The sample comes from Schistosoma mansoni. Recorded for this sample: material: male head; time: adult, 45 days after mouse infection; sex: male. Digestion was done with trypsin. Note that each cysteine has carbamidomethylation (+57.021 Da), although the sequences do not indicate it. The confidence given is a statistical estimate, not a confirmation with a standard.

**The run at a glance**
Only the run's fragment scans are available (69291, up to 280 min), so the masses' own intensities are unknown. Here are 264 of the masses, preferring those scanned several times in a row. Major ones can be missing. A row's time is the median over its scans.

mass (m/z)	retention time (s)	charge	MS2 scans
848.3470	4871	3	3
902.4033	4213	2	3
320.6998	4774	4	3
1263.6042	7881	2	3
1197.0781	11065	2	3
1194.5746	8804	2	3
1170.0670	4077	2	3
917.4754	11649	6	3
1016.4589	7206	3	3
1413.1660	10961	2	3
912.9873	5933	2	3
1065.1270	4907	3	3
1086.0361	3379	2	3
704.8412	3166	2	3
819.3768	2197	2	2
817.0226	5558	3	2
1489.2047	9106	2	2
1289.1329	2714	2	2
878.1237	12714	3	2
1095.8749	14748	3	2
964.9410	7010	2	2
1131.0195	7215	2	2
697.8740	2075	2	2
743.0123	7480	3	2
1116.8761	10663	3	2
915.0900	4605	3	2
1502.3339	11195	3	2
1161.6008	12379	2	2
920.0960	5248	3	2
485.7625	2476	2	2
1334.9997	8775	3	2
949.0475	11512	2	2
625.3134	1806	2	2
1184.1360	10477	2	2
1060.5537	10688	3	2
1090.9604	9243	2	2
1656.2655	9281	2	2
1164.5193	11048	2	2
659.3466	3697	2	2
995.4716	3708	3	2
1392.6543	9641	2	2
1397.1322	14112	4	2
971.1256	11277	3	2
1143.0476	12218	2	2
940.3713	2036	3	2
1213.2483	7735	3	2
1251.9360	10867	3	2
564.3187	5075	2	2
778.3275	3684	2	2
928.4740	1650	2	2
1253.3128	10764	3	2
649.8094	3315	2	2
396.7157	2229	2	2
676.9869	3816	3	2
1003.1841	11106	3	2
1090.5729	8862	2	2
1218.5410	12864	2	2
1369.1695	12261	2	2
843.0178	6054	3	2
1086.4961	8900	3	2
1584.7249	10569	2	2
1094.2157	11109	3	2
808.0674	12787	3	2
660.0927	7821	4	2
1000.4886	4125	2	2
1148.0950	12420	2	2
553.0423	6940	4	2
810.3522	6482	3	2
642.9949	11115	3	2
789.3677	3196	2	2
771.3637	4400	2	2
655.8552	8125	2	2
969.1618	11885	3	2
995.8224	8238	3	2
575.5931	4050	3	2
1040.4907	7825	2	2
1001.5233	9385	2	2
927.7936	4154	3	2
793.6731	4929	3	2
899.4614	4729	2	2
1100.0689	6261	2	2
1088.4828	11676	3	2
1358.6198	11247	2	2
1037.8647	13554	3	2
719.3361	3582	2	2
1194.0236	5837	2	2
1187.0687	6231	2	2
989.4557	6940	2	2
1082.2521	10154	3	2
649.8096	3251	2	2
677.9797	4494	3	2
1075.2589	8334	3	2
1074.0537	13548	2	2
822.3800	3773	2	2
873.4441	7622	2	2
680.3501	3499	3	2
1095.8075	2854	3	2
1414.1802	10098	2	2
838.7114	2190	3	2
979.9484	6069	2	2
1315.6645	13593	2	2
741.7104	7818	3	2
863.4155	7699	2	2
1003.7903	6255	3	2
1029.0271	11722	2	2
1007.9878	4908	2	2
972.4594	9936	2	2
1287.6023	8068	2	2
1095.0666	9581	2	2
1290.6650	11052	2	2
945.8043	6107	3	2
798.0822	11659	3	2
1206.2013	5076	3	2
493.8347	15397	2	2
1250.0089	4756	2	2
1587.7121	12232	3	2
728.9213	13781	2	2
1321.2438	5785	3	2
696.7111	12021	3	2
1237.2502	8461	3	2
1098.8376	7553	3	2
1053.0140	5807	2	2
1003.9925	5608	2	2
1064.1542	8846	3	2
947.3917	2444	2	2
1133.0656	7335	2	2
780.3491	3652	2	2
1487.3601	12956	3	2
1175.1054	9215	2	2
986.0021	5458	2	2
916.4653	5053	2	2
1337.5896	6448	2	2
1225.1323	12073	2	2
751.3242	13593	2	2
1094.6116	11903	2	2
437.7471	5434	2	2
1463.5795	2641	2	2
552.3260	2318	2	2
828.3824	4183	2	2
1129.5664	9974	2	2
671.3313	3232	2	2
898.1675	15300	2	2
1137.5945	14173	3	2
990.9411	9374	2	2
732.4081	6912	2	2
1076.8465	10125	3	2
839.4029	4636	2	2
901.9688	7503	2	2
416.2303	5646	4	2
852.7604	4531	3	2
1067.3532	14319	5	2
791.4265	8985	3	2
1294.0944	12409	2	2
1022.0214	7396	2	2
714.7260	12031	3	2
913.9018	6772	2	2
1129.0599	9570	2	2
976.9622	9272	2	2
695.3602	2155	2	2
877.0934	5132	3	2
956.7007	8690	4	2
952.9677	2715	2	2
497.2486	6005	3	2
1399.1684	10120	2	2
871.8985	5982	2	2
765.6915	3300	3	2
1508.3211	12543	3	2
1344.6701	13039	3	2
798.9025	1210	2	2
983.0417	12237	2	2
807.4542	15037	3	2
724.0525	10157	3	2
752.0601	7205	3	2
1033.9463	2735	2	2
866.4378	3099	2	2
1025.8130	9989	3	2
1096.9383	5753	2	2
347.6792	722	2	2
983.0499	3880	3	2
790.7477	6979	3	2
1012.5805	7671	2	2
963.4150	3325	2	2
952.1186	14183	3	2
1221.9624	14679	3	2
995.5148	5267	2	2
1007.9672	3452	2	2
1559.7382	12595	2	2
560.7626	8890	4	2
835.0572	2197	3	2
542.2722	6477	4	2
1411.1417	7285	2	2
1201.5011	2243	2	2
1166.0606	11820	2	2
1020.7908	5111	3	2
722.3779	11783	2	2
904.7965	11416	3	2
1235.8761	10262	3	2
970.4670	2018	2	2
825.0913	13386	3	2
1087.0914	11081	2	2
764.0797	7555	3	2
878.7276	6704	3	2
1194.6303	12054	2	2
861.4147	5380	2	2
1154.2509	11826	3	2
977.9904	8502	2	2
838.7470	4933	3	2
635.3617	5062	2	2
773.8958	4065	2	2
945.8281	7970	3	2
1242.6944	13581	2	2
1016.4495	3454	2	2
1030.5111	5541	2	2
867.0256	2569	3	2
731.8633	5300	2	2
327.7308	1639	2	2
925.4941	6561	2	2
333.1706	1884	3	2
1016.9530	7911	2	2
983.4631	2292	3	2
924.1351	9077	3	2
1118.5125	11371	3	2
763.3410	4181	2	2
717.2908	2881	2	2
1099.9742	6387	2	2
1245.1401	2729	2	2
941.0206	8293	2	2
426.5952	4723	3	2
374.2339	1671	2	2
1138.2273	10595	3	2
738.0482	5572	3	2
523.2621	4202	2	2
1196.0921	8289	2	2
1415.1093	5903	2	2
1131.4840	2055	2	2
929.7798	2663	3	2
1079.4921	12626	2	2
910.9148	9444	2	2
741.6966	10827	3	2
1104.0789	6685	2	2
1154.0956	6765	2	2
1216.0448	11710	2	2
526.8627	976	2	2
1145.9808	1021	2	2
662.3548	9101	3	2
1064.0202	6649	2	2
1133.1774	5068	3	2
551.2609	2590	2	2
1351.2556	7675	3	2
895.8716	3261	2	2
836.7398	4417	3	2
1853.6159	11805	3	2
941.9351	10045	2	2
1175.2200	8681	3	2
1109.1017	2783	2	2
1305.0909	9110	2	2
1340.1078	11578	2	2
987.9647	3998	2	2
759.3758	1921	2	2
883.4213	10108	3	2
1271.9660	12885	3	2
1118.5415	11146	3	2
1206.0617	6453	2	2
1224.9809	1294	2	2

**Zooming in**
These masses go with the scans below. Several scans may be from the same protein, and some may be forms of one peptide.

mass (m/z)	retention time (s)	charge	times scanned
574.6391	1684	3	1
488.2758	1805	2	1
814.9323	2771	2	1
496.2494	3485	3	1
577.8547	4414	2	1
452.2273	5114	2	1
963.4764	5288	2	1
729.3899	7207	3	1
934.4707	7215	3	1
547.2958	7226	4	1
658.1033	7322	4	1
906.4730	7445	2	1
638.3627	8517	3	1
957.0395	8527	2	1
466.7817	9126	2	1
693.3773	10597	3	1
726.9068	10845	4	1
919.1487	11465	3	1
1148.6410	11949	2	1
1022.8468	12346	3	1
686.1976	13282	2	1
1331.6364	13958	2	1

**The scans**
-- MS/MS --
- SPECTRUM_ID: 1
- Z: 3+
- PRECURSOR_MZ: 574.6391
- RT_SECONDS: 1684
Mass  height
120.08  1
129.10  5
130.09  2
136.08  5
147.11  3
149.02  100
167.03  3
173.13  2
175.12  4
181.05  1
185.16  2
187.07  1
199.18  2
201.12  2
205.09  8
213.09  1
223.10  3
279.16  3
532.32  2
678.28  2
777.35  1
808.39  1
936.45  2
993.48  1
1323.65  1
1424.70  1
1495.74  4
Labelled peaks:
m/z 175.12: y1
m/z 993.48: y9
m/z 1323.65: y12
m/z 1424.70: y13
m/z 1495.74: y14
m/z 199.18: a2
Match: LLATSSRPDGGQHNLR
P(correct): 0.90

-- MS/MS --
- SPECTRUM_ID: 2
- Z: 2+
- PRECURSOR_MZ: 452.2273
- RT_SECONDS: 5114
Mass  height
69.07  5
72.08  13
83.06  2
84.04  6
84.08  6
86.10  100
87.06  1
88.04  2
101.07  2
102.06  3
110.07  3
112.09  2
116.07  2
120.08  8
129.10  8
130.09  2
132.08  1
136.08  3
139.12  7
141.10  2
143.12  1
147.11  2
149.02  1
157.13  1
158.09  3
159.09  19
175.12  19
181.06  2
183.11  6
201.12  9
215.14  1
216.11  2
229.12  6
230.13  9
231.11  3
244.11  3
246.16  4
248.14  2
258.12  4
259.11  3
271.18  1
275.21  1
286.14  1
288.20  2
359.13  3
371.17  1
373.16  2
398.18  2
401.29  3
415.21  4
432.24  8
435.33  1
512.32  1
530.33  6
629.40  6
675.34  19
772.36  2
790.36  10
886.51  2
Labelled peaks:
m/z 175.12: y1
m/z 246.16: y2
m/z 432.24: y3
m/z 675.34: y5
m/z 790.36: y6
m/z 229.12: b2
m/z 286.14: b3
m/z 158.09: y1-17
m/z 415.21: y3-17
m/z 772.36: y6-18
m/z 201.12: a2
m/z 216.11: internal GW-28
m/z 230.13: internal WA-28
m/z 244.11: internal GW
m/z 258.12: internal WA
m/z 359.13: internal DGW
m/z 373.16: internal WW
m/z 86.10: imm. L/I
m/z 88.04: imm. D
m/z 112.09: imm. R-17
m/z 159.09: imm. W
Match: IDGWWAR
P(correct): 0.99

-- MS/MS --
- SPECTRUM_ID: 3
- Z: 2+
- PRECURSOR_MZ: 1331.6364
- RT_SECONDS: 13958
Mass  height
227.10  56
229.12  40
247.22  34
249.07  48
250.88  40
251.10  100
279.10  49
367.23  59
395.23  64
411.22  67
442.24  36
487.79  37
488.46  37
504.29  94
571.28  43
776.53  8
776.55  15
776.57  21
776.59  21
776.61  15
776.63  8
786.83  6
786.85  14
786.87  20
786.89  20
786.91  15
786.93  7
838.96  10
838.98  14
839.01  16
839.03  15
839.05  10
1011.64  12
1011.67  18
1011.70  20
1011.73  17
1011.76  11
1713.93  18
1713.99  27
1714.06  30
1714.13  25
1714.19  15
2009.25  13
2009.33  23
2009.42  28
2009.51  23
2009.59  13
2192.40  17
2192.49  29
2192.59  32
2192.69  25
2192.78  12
Labelled peaks:
m/z 249.07: y2
m/z 395.23: b4
m/z 367.23: a4
Match: (pyro)-QLGLPTLEELGYDTPELAVIDYDD
P(correct): 0.60
Could also be: PTSPTSLNNNNHNTRSGINHSFPR (0.10)
The fragments do not clearly separate these candidates.

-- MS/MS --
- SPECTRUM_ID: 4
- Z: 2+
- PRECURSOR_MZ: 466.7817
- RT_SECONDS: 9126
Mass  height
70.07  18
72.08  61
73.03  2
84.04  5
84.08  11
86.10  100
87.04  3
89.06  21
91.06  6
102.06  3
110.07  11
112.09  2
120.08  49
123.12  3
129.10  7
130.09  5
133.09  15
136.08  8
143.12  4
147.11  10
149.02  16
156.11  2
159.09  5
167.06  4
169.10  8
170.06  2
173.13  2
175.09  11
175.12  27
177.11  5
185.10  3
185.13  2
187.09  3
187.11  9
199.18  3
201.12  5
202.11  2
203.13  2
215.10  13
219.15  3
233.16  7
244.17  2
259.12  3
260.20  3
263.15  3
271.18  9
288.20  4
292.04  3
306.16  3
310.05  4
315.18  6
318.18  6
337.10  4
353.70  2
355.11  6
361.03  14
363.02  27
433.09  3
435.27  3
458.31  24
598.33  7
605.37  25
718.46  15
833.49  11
Labelled peaks:
m/z 175.12: y1
m/z 288.20: y2
m/z 458.31: y4
m/z 605.37: y5
m/z 718.46: y6
m/z 833.49: y7
m/z 215.10: b2
m/z 271.18: y2-17
m/z 187.11: a2
m/z 318.18: internal LFG
m/z 72.08: imm. V
m/z 86.10: imm. L/I
m/z 112.09: imm. R-17
m/z 120.08: imm. F
Match: VDLFGLLR
P(correct): 0.99

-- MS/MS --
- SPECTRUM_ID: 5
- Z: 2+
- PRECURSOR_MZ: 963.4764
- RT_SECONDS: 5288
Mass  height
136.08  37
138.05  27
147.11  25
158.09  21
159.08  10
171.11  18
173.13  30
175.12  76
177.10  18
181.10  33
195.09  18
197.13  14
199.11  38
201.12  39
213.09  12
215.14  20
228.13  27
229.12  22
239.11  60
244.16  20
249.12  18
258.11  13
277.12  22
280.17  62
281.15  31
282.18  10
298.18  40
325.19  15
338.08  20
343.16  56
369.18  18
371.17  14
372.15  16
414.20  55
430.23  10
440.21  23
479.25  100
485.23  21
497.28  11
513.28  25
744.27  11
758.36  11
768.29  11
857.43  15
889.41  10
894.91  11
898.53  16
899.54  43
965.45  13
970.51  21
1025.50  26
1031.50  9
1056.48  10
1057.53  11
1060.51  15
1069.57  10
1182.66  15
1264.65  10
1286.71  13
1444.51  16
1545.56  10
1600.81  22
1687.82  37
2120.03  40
Labelled peaks:
m/z 175.12: y1
m/z 513.28: y5
m/z 758.36: y7
m/z 857.43: y8
m/z 970.51: y9
m/z 1069.57: y10
m/z 1182.66: y11
m/z 1600.81: y15
m/z 1687.82: y16
m/z 239.11: b2
m/z 744.27: b7
m/z 158.09: y1-17
Match: THSSESDLVIVNMPGPSR
P(correct): 0.99

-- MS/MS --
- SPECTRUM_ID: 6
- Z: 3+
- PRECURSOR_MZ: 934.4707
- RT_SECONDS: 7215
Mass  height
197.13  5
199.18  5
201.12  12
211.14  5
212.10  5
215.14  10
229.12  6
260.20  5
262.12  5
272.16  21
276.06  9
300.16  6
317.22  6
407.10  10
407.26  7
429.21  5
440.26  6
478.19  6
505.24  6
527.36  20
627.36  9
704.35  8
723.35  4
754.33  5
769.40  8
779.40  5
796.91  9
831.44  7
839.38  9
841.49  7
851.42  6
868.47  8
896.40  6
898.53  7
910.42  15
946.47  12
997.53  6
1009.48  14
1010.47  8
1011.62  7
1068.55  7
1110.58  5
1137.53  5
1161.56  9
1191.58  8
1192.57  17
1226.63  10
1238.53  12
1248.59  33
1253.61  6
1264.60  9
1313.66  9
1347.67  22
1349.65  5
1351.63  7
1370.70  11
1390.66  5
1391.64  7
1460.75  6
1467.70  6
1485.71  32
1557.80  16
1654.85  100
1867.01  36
Labelled peaks:
m/z 260.20: y2
m/z 527.36: y5
m/z 898.53: y8
m/z 1011.62: y9
m/z 839.38: b8
m/z 910.42: b9
m/z 1009.48: b10
m/z 1264.60: y22-18^2
m/z 1238.53: b12-18
Match: IAAQCSHAAVSCYEEIIEKNPGILK
P(correct): 0.90

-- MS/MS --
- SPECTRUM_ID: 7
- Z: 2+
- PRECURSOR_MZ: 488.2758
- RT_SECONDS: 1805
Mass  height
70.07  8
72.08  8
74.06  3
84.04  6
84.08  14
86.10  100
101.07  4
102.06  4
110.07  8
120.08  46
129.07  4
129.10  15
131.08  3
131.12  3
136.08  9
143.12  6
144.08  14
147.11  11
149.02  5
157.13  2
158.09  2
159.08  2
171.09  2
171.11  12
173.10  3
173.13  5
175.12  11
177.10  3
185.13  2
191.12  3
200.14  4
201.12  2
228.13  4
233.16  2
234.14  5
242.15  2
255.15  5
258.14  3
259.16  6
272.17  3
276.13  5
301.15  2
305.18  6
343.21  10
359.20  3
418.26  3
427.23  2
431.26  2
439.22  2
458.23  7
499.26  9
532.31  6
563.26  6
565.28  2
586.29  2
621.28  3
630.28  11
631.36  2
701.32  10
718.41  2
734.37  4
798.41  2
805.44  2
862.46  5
Labelled peaks:
m/z 147.11: y1
m/z 234.14: y2
m/z 305.18: y3
m/z 418.26: y4
m/z 532.31: y5
m/z 718.41: y7
m/z 805.44: y8
m/z 862.46: y9
m/z 171.11: b2
m/z 258.14: b3
m/z 129.10: y1-18
m/z 143.12: a2
m/z 301.15: internal SVN
m/z 72.08: imm. V
m/z 84.08: imm. K-17
m/z 86.10: imm. L/I
Match: LGSSVNLASK
P(correct): 0.99

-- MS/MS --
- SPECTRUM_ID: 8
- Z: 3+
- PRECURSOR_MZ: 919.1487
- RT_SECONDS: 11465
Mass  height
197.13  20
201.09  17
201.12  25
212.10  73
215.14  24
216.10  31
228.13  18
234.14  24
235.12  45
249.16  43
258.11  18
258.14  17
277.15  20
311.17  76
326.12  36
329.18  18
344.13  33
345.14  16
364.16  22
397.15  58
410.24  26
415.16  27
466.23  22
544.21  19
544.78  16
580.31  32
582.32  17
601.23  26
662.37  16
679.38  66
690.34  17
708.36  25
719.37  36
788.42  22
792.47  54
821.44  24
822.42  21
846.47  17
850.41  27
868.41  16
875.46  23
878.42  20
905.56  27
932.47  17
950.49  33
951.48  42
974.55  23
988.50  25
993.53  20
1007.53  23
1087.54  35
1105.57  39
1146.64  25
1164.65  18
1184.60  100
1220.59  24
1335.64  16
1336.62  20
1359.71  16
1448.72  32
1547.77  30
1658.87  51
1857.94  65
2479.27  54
Labelled peaks:
m/z 234.14: y2
m/z 466.23: y4
m/z 708.36: y6
m/z 821.44: y7
m/z 950.49: y8
m/z 1087.54: y9
m/z 1184.60: y10
m/z 277.15: b2
m/z 932.47: y8-18
m/z 1105.57: y20-18^2
m/z 249.16: a2
m/z 311.17: internal TQV-18
m/z 329.18: internal TQV
m/z 364.16: internal PHE
m/z 580.31: internal PPGTQV
m/z 582.32: internal PGTQVV
m/z 719.37: internal PHEILE
Match: YLPPGTQVVLLSATMPHEILEMTSK
P(correct): 0.90

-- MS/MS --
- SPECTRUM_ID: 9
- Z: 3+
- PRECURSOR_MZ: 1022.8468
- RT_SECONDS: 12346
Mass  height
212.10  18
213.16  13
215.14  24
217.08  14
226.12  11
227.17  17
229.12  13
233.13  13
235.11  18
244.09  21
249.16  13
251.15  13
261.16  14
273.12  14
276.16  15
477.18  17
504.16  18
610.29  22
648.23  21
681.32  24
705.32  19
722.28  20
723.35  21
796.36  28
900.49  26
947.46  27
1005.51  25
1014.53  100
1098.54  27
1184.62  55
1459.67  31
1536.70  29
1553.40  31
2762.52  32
Labelled peaks: nothing assigned
Match: none found

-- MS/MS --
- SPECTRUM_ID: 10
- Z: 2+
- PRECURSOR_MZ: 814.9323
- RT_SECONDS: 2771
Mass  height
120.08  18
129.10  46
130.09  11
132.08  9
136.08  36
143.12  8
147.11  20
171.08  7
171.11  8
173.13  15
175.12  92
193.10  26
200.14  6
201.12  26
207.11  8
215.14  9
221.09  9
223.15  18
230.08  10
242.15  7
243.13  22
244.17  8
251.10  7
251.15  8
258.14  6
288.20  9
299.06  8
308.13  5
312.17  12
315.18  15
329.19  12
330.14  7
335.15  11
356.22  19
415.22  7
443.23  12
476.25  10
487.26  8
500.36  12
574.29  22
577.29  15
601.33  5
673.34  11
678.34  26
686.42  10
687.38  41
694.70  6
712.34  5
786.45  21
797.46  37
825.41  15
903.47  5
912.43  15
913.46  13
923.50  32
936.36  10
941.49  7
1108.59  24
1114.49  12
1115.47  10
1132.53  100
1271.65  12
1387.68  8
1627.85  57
Labelled peaks:
m/z 175.12: y1
m/z 329.19: y3
m/z 487.26: y5
m/z 574.29: y6
m/z 687.38: y7
m/z 786.45: y8
m/z 923.50: y9
m/z 1108.59: y11
m/z 1271.65: y12
m/z 577.29: b5
m/z 941.49: b8
m/z 312.17: y3-17
m/z 1627.85: parent
m/z 258.14: internal ISG
m/z 136.08: imm. Y
Match: KLDYGQHVISGTPGR selected as M+1
P(correct): 0.99

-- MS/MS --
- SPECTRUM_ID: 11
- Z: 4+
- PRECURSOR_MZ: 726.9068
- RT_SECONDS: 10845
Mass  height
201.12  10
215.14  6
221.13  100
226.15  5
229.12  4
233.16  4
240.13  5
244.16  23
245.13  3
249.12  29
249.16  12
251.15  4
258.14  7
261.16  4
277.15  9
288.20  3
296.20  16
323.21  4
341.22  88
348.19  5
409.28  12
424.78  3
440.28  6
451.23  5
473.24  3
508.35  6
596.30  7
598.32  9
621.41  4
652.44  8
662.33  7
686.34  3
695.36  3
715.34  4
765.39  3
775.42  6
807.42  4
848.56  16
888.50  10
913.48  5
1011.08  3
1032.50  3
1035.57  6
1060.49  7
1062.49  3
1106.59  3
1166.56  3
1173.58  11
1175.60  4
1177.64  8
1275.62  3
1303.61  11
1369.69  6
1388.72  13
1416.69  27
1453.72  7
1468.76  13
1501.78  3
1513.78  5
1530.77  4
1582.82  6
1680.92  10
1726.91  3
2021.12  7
Labelled peaks: nothing assigned
Match: not identified

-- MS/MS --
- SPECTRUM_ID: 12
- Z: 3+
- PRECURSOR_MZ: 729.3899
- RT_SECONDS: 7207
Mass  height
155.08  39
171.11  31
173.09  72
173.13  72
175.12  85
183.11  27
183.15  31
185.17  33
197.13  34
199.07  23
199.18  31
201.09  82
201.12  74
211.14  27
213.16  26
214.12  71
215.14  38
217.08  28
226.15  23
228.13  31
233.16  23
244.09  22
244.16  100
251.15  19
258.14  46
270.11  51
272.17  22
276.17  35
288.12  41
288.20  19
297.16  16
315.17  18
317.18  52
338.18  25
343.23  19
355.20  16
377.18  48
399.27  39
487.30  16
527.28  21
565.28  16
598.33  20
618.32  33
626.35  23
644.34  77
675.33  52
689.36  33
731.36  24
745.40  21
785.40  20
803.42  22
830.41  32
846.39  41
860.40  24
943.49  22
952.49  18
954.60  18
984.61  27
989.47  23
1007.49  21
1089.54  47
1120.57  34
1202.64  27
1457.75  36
Labelled peaks:
m/z 244.16: y2
m/z 343.23: y3
m/z 355.20: y6^2
m/z 952.49: y9
m/z 1089.54: y10
m/z 1202.64: y11
m/z 201.09: b2
m/z 288.12: b3
m/z 226.15: y2-18
m/z 270.11: b3-18
m/z 173.09: a2
m/z 244.09: internal DAG
m/z 258.14: internal SLG
m/z 297.16: internal NSI-18
m/z 315.17: internal NSI
Match: AESLGLVNSIIHDAGHTQVPK
P(correct): 0.90

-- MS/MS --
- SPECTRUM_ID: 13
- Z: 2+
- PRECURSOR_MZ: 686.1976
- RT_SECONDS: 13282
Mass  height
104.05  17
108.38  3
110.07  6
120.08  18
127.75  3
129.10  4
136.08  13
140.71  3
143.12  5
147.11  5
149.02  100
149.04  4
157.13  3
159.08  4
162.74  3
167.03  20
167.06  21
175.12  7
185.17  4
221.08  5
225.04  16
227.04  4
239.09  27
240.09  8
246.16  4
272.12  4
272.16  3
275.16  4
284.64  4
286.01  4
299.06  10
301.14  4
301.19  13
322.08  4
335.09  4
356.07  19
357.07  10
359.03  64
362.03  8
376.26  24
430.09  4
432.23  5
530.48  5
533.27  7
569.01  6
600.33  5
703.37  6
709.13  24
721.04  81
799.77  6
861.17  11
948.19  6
Labelled peaks: nothing assigned
Match: none found

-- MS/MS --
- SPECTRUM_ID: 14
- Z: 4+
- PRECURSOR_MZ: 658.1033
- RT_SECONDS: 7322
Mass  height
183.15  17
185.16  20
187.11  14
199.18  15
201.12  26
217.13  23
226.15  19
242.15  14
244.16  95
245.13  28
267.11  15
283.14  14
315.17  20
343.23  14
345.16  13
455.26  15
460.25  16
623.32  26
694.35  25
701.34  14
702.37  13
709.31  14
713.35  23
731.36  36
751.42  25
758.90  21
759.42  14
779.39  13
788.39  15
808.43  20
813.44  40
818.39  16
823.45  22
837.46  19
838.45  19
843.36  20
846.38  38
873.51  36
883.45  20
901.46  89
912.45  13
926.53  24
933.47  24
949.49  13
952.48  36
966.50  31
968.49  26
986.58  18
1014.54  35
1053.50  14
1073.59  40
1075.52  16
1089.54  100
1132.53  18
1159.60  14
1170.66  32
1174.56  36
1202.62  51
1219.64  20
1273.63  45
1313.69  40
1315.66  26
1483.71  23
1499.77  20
Against scan 12, this peptide measures about 443.24 Da heavier. Shared peaks include scan 12's y2, y3, y9, y10 and y11. Moved by the same mass: that scan's b3 to 731.36 (b7 here).
Labelled peaks:
m/z 244.16: y2
m/z 343.23: y3
m/z 837.46: y8
m/z 952.48: y9
m/z 1089.54: y10
m/z 1202.62: y11
m/z 758.90: y14^2
m/z 808.43: y15^2
m/z 201.12: b2
m/z 731.36: b7
m/z 901.46: b9
m/z 1014.54: b10
m/z 226.15: y2-18
m/z 1499.77: y14-17
m/z 713.35: b7-18
m/z 883.45: b9-18
m/z 315.17: internal DKA
Match: LSDKAESLGLVNSIIHDAGHTQVPK
P(correct): 0.90

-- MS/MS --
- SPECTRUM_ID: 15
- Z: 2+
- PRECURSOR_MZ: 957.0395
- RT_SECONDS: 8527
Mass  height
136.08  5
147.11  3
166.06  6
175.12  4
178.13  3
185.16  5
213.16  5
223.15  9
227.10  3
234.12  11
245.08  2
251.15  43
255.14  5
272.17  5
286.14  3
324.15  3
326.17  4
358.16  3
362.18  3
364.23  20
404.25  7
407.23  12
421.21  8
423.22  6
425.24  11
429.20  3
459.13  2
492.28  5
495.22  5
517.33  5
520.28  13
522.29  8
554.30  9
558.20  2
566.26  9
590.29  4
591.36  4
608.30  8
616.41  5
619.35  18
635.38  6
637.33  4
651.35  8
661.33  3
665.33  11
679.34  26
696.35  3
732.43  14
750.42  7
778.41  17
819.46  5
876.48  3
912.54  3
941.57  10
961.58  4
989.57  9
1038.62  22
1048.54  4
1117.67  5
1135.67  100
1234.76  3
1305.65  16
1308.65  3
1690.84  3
Labelled peaks:
m/z 147.11: y1
m/z 404.25: y4
m/z 517.33: y5
m/z 616.41: y6
m/z 941.57: y9
m/z 1038.62: y10
m/z 1135.67: y11
m/z 251.15: b2
m/z 364.23: b3
m/z 608.30: b5
m/z 679.34: b6
m/z 778.41: b7
m/z 1117.67: y11-18
m/z 590.29: b5-18
m/z 661.33: b6-18
m/z 223.15: a2
m/z 651.35: a6
m/z 750.42: a7
m/z 185.16: internal VI-28
m/z 213.16: internal VI
m/z 227.10: internal PE
m/z 245.08: internal ED
m/z 286.14: internal DAV
m/z 324.15: internal PPE
m/z 326.17: internal PEV
m/z 358.16: internal LED
m/z 421.21: internal PPPE
m/z 423.22: internal PPEV
m/z 425.24: internal PEVV
m/z 429.20: internal LEDA
m/z 495.22: internal HLED
m/z 520.28: internal PPPEV
m/z 522.29: internal PPEVV
m/z 619.35: internal PPPEVV
Match: LHLEDAVPPPEVVISGLK
P(correct): 0.99

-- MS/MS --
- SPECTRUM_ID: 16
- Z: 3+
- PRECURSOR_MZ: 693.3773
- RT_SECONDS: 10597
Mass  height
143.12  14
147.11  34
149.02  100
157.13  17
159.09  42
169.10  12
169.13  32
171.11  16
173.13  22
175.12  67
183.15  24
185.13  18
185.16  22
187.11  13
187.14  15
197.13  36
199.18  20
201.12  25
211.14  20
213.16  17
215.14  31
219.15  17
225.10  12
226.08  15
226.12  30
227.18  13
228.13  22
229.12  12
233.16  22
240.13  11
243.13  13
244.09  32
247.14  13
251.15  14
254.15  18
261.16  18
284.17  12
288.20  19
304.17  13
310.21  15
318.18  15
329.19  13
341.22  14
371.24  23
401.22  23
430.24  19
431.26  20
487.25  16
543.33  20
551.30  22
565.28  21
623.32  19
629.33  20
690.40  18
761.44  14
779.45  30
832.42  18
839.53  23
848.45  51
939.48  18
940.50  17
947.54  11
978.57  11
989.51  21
Labelled peaks:
m/z 175.12: y1
m/z 329.19: y3
m/z 430.24: y4
m/z 543.33: y5
m/z 690.40: y6
m/z 761.44: y7
m/z 848.45: y8
m/z 947.54: y9
m/z 940.50: y16^2
m/z 832.42: b7
m/z 159.09: imm. W
Match: VVDKFNEWLVSAFITPGR
P(correct): 0.99

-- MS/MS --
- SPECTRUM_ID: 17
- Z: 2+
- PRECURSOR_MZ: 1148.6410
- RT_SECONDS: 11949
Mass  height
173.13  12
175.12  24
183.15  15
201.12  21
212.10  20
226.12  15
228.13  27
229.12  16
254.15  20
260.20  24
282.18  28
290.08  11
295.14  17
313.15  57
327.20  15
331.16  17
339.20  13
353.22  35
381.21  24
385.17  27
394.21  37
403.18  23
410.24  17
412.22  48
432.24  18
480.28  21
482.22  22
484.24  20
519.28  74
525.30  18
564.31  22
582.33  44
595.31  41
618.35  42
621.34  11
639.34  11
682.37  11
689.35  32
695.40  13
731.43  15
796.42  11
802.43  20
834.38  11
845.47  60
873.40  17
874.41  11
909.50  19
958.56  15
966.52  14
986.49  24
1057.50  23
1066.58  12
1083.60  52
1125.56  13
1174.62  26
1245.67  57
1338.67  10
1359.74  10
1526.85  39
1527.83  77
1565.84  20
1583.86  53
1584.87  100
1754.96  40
Labelled peaks:
m/z 260.20: y2
m/z 432.24: y4
m/z 519.28: y5
m/z 618.35: y6
m/z 731.43: y7
m/z 845.47: y8
m/z 958.56: y9
m/z 1174.62: y11
m/z 1245.67: y12
m/z 1526.85: y15
m/z 1583.86: y16
m/z 331.16: b4
m/z 1565.84: b17
m/z 212.10: b3-18
m/z 313.15: b4-18
m/z 412.22: b5-18
m/z 525.30: b6-18
m/z 582.33: b7-18
m/z 695.40: b8-18
m/z 226.12: internal GPA
m/z 228.13: internal GIG
m/z 282.18: internal PAL
m/z 327.20: internal NLV
m/z 339.20: internal IGPA
m/z 353.22: internal PALA
m/z 1584.87: y16 13C
Match: GTATVLGIGPALASEINLVSGDLK
P(correct): 0.99

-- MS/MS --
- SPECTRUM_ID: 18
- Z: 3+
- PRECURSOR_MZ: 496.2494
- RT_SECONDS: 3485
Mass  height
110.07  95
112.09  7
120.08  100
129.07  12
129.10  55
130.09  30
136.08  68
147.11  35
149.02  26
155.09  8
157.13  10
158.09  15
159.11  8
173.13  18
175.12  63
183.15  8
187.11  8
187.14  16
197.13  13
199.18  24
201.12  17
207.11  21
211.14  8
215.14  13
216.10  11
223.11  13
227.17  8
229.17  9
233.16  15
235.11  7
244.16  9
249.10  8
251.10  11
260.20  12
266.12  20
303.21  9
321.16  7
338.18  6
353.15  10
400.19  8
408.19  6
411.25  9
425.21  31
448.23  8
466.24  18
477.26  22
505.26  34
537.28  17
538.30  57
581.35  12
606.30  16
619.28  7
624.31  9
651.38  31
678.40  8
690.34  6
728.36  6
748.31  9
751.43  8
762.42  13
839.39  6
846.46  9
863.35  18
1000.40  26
Labelled peaks:
m/z 175.12: y1
m/z 619.28: y5
m/z 748.31: y6
m/z 863.35: y7
m/z 1000.40: y8
m/z 158.09: y1-17
m/z 400.19: y3-18
m/z 233.16: a2
m/z 110.07: imm. H
m/z 112.09: imm. R-17
m/z 120.08: imm. F
Match: FILLHDESNENR
P(correct): 0.80

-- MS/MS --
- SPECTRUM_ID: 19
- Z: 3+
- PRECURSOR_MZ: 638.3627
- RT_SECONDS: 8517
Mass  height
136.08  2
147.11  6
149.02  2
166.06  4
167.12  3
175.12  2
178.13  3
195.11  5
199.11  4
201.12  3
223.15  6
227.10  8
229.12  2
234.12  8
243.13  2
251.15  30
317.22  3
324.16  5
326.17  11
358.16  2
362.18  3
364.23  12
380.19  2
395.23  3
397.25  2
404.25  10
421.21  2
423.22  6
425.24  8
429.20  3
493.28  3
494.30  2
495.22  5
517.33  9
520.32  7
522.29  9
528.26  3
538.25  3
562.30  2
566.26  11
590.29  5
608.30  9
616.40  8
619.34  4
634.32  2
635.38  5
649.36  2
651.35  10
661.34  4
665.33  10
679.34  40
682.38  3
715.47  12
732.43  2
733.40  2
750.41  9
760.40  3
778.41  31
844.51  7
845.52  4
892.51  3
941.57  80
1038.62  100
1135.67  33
Same neutral mass as scan 15, in a different charge state and at about the same time. The peaks in common include that scan's b7, y1, y4, y5, y6, y9, y10 and y11.
Labelled peaks:
m/z 147.11: y1
m/z 317.22: y3
m/z 404.25: y4
m/z 517.33: y5
m/z 616.40: y6
m/z 715.47: y7
m/z 844.51: y8
m/z 941.57: y9
m/z 1038.62: y10
m/z 1135.67: y11
m/z 251.15: b2
m/z 364.23: b3
m/z 493.28: b4
m/z 608.30: b5
m/z 679.34: b6
m/z 778.41: b7
m/z 590.29: b5-18
m/z 760.40: b7-18
m/z 223.15: a2
m/z 651.35: a6
m/z 750.41: a7
m/z 167.12: internal PP-28
m/z 195.11: internal PP
m/z 199.11: internal PE-28
m/z 201.12: internal IS
m/z 227.10: internal PE
m/z 229.12: internal EV
m/z 243.13: internal LE
m/z 324.16: internal PPE
m/z 326.17: internal PEV
m/z 358.16: internal LED
m/z 362.18: internal HLE-18
m/z 380.19: internal HLE
m/z 421.21: internal PPPE
m/z 423.22: internal PPEV
m/z 425.24: internal PEVV
m/z 429.20: internal LEDA
m/z 495.22: internal HLED
m/z 522.29: internal PPEVV
m/z 619.34: internal PPPEVV
m/z 635.38: internal PPEVVI
Match: LHLEDAVPPPEVVISGLK
P(correct): 0.99

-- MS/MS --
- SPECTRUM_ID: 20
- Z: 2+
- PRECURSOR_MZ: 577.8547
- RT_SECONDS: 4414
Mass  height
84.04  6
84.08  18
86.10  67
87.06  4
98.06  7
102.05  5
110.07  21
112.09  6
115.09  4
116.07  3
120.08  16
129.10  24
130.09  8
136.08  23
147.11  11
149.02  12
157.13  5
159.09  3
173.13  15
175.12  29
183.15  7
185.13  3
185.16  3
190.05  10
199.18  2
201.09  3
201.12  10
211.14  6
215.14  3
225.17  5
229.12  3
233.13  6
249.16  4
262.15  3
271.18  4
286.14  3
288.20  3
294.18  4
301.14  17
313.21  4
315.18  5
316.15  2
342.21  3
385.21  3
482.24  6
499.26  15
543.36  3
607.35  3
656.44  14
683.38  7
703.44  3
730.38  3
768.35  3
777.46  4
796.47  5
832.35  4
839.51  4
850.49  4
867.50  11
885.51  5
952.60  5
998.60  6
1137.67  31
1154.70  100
Labelled peaks:
m/z 175.12: y1
m/z 288.20: y2
m/z 543.36: y5
m/z 656.44: y6
m/z 885.51: y8
m/z 998.60: y9
m/z 499.26: b4
m/z 683.38: b6
m/z 796.47: b7
m/z 867.50: b8
m/z 271.18: y2-17
m/z 342.21: y3-17
m/z 482.24: b4-17
m/z 839.51: a8
m/z 1154.70: parent
m/z 86.10: imm. L/I
m/z 87.06: imm. N
m/z 112.09: imm. R-17
Match: RLNDIALAIR
P(correct): 0.99

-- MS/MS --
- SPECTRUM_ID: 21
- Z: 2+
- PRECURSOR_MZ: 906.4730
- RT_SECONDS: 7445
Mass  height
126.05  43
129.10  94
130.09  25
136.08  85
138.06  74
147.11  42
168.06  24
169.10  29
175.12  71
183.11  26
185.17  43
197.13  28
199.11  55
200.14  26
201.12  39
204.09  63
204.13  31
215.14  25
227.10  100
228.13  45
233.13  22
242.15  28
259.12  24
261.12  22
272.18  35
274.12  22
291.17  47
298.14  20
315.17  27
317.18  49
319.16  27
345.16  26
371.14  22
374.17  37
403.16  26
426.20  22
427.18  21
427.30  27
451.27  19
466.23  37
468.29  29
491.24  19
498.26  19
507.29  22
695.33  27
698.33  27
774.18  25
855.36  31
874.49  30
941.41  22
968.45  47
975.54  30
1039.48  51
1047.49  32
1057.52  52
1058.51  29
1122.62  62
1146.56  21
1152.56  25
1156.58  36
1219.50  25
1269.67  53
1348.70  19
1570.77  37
Labelled peaks:
m/z 175.12: y1
m/z 468.29: y4
m/z 1057.52: y9
m/z 1156.58: y10
m/z 1269.67: y11
m/z 1570.77: y14
m/z 242.15: b2
m/z 451.27: y4-17
m/z 698.33: y6-17
m/z 1039.48: y9-18
m/z 426.20: b4-18
m/z 427.18: b4-17
Match: QLSDVLVNVECSPPVR
P(correct): 0.90

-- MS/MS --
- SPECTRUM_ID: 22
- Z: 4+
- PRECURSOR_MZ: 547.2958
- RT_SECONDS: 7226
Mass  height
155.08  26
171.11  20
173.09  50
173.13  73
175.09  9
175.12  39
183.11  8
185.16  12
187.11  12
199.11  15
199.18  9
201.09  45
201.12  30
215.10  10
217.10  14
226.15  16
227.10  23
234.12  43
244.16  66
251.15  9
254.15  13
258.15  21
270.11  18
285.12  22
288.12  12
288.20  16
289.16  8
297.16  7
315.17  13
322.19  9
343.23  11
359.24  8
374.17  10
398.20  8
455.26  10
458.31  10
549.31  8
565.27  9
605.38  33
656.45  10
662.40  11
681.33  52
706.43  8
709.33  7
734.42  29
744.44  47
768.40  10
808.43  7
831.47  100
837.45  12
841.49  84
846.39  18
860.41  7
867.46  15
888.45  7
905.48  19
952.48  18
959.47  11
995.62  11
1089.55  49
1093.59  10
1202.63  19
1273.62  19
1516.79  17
Same neutral mass as scan 12, in a different charge state and at about the same time. Recurring here: that scan's b2, b3, y2, y3, y9, y10 and y11.
Labelled peaks:
m/z 244.16: y2
m/z 343.23: y3
m/z 837.45: y8
m/z 952.48: y9
m/z 1089.55: y10
m/z 1202.63: y11
m/z 1516.79: y14
m/z 808.43: y15^2
m/z 201.09: b2
m/z 288.12: b3
m/z 226.15: y2-18
m/z 270.11: b3-18
m/z 173.09: a2
m/z 258.15: internal SLG
m/z 297.16: internal NSI-18
m/z 315.17: internal NSI
Match: AESLGLVNSIIHDAGHTQVPK
P(correct): 0.99

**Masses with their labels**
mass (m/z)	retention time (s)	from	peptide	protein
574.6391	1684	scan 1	LLATSSRPDGGQHNLR	Putative importin beta-1 (G4VHN1)
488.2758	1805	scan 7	LGSSVNLASK	peptidyl-tRNA hydrolase (G4VFP2)
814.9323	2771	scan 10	KLDYGQHVISGTPGR selected as M+1	RNA helicase (G4VEF4)
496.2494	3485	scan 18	FILLHDESNENR (uncertain)	Putative mbp-1 interacting protein-2a (G4VES0), if the peptide is right
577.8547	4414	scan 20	RLNDIALAIR	Cytochrome c oxidase subunit 5A, mitochondrial (A0A3Q0KPQ7)
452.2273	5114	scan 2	IDGWWAR	Cytochrome c oxidase subunit 5A, mitochondrial (A0A3Q0KPQ7)
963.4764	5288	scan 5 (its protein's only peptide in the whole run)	THSSESDLVIVNMPGPSR	Solute carrier family 12 member 6 (A0A5K4F357) (rests on one peptide)
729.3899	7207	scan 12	AESLGLVNSIIHDAGHTQVPK	peptidyl-tRNA hydrolase (G4VFP2)
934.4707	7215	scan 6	IAAQCSHAAVSCYEEIIEKNPGILK	peptidyl-tRNA hydrolase (G4VFP2)
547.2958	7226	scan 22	AESLGLVNSIIHDAGHTQVPK	peptidyl-tRNA hydrolase (G4VFP2)
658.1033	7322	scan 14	LSDKAESLGLVNSIIHDAGHTQVPK	peptidyl-tRNA hydrolase (G4VFP2)
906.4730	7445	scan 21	QLSDVLVNVECSPPVR	Putative importin beta-1 (G4VHN1)
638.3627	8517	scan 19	LHLEDAVPPPEVVISGLK	Cytochrome c oxidase subunit 5A, mitochondrial (A0A3Q0KPQ7)
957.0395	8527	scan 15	LHLEDAVPPPEVVISGLK	Cytochrome c oxidase subunit 5A, mitochondrial (A0A3Q0KPQ7)
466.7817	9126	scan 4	VDLFGLLR	Putative importin beta-1 (G4VHN1)
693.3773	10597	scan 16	VVDKFNEWLVSAFITPGR	Putative mbp-1 interacting protein-2a (G4VES0)
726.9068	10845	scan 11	unknown	-
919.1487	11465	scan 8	YLPPGTQVVLLSATMPHEILEMTSK	RNA helicase (G4VEF4)
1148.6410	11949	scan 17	GTATVLGIGPALASEINLVSGDLK	peptidyl-tRNA hydrolase (G4VFP2)
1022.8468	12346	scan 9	unknown	-
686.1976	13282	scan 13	unknown	-
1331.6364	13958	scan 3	(pyro)-QLGLPTLEELGYDTPELAVIDYDD (uncertain)	Cytochrome c oxidase subunit 5A, mitochondrial (A0A3Q0KPQ7), if the peptide is right

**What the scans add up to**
- Scans 1, 4 and 21: 3 peptides of Putative importin beta-1 (G4VHN1). These scans cover residues 35-58 and 515-530 of its 926 residues.
- Scans 2, 15, 19 and 20: 3 peptides of Cytochrome c oxidase subunit 5A, mitochondrial (A0A3Q0KPQ7). These scans cover residues 57-63, 69-86 and 90-99 of its 151 residues. Scan 3 may belong here too.
- Scans 6, 7, 12, 14, 17 and 22: 5 peptides of peptidyl-tRNA hydrolase (G4VFP2). These scans cover residues 26-35, 63-87 and 110-158 of its 161 residues.
- Scans 8 and 10: 2 peptides of RNA helicase (G4VEF4). These scans cover residues 142-156 and 197-221 of its 401 residues.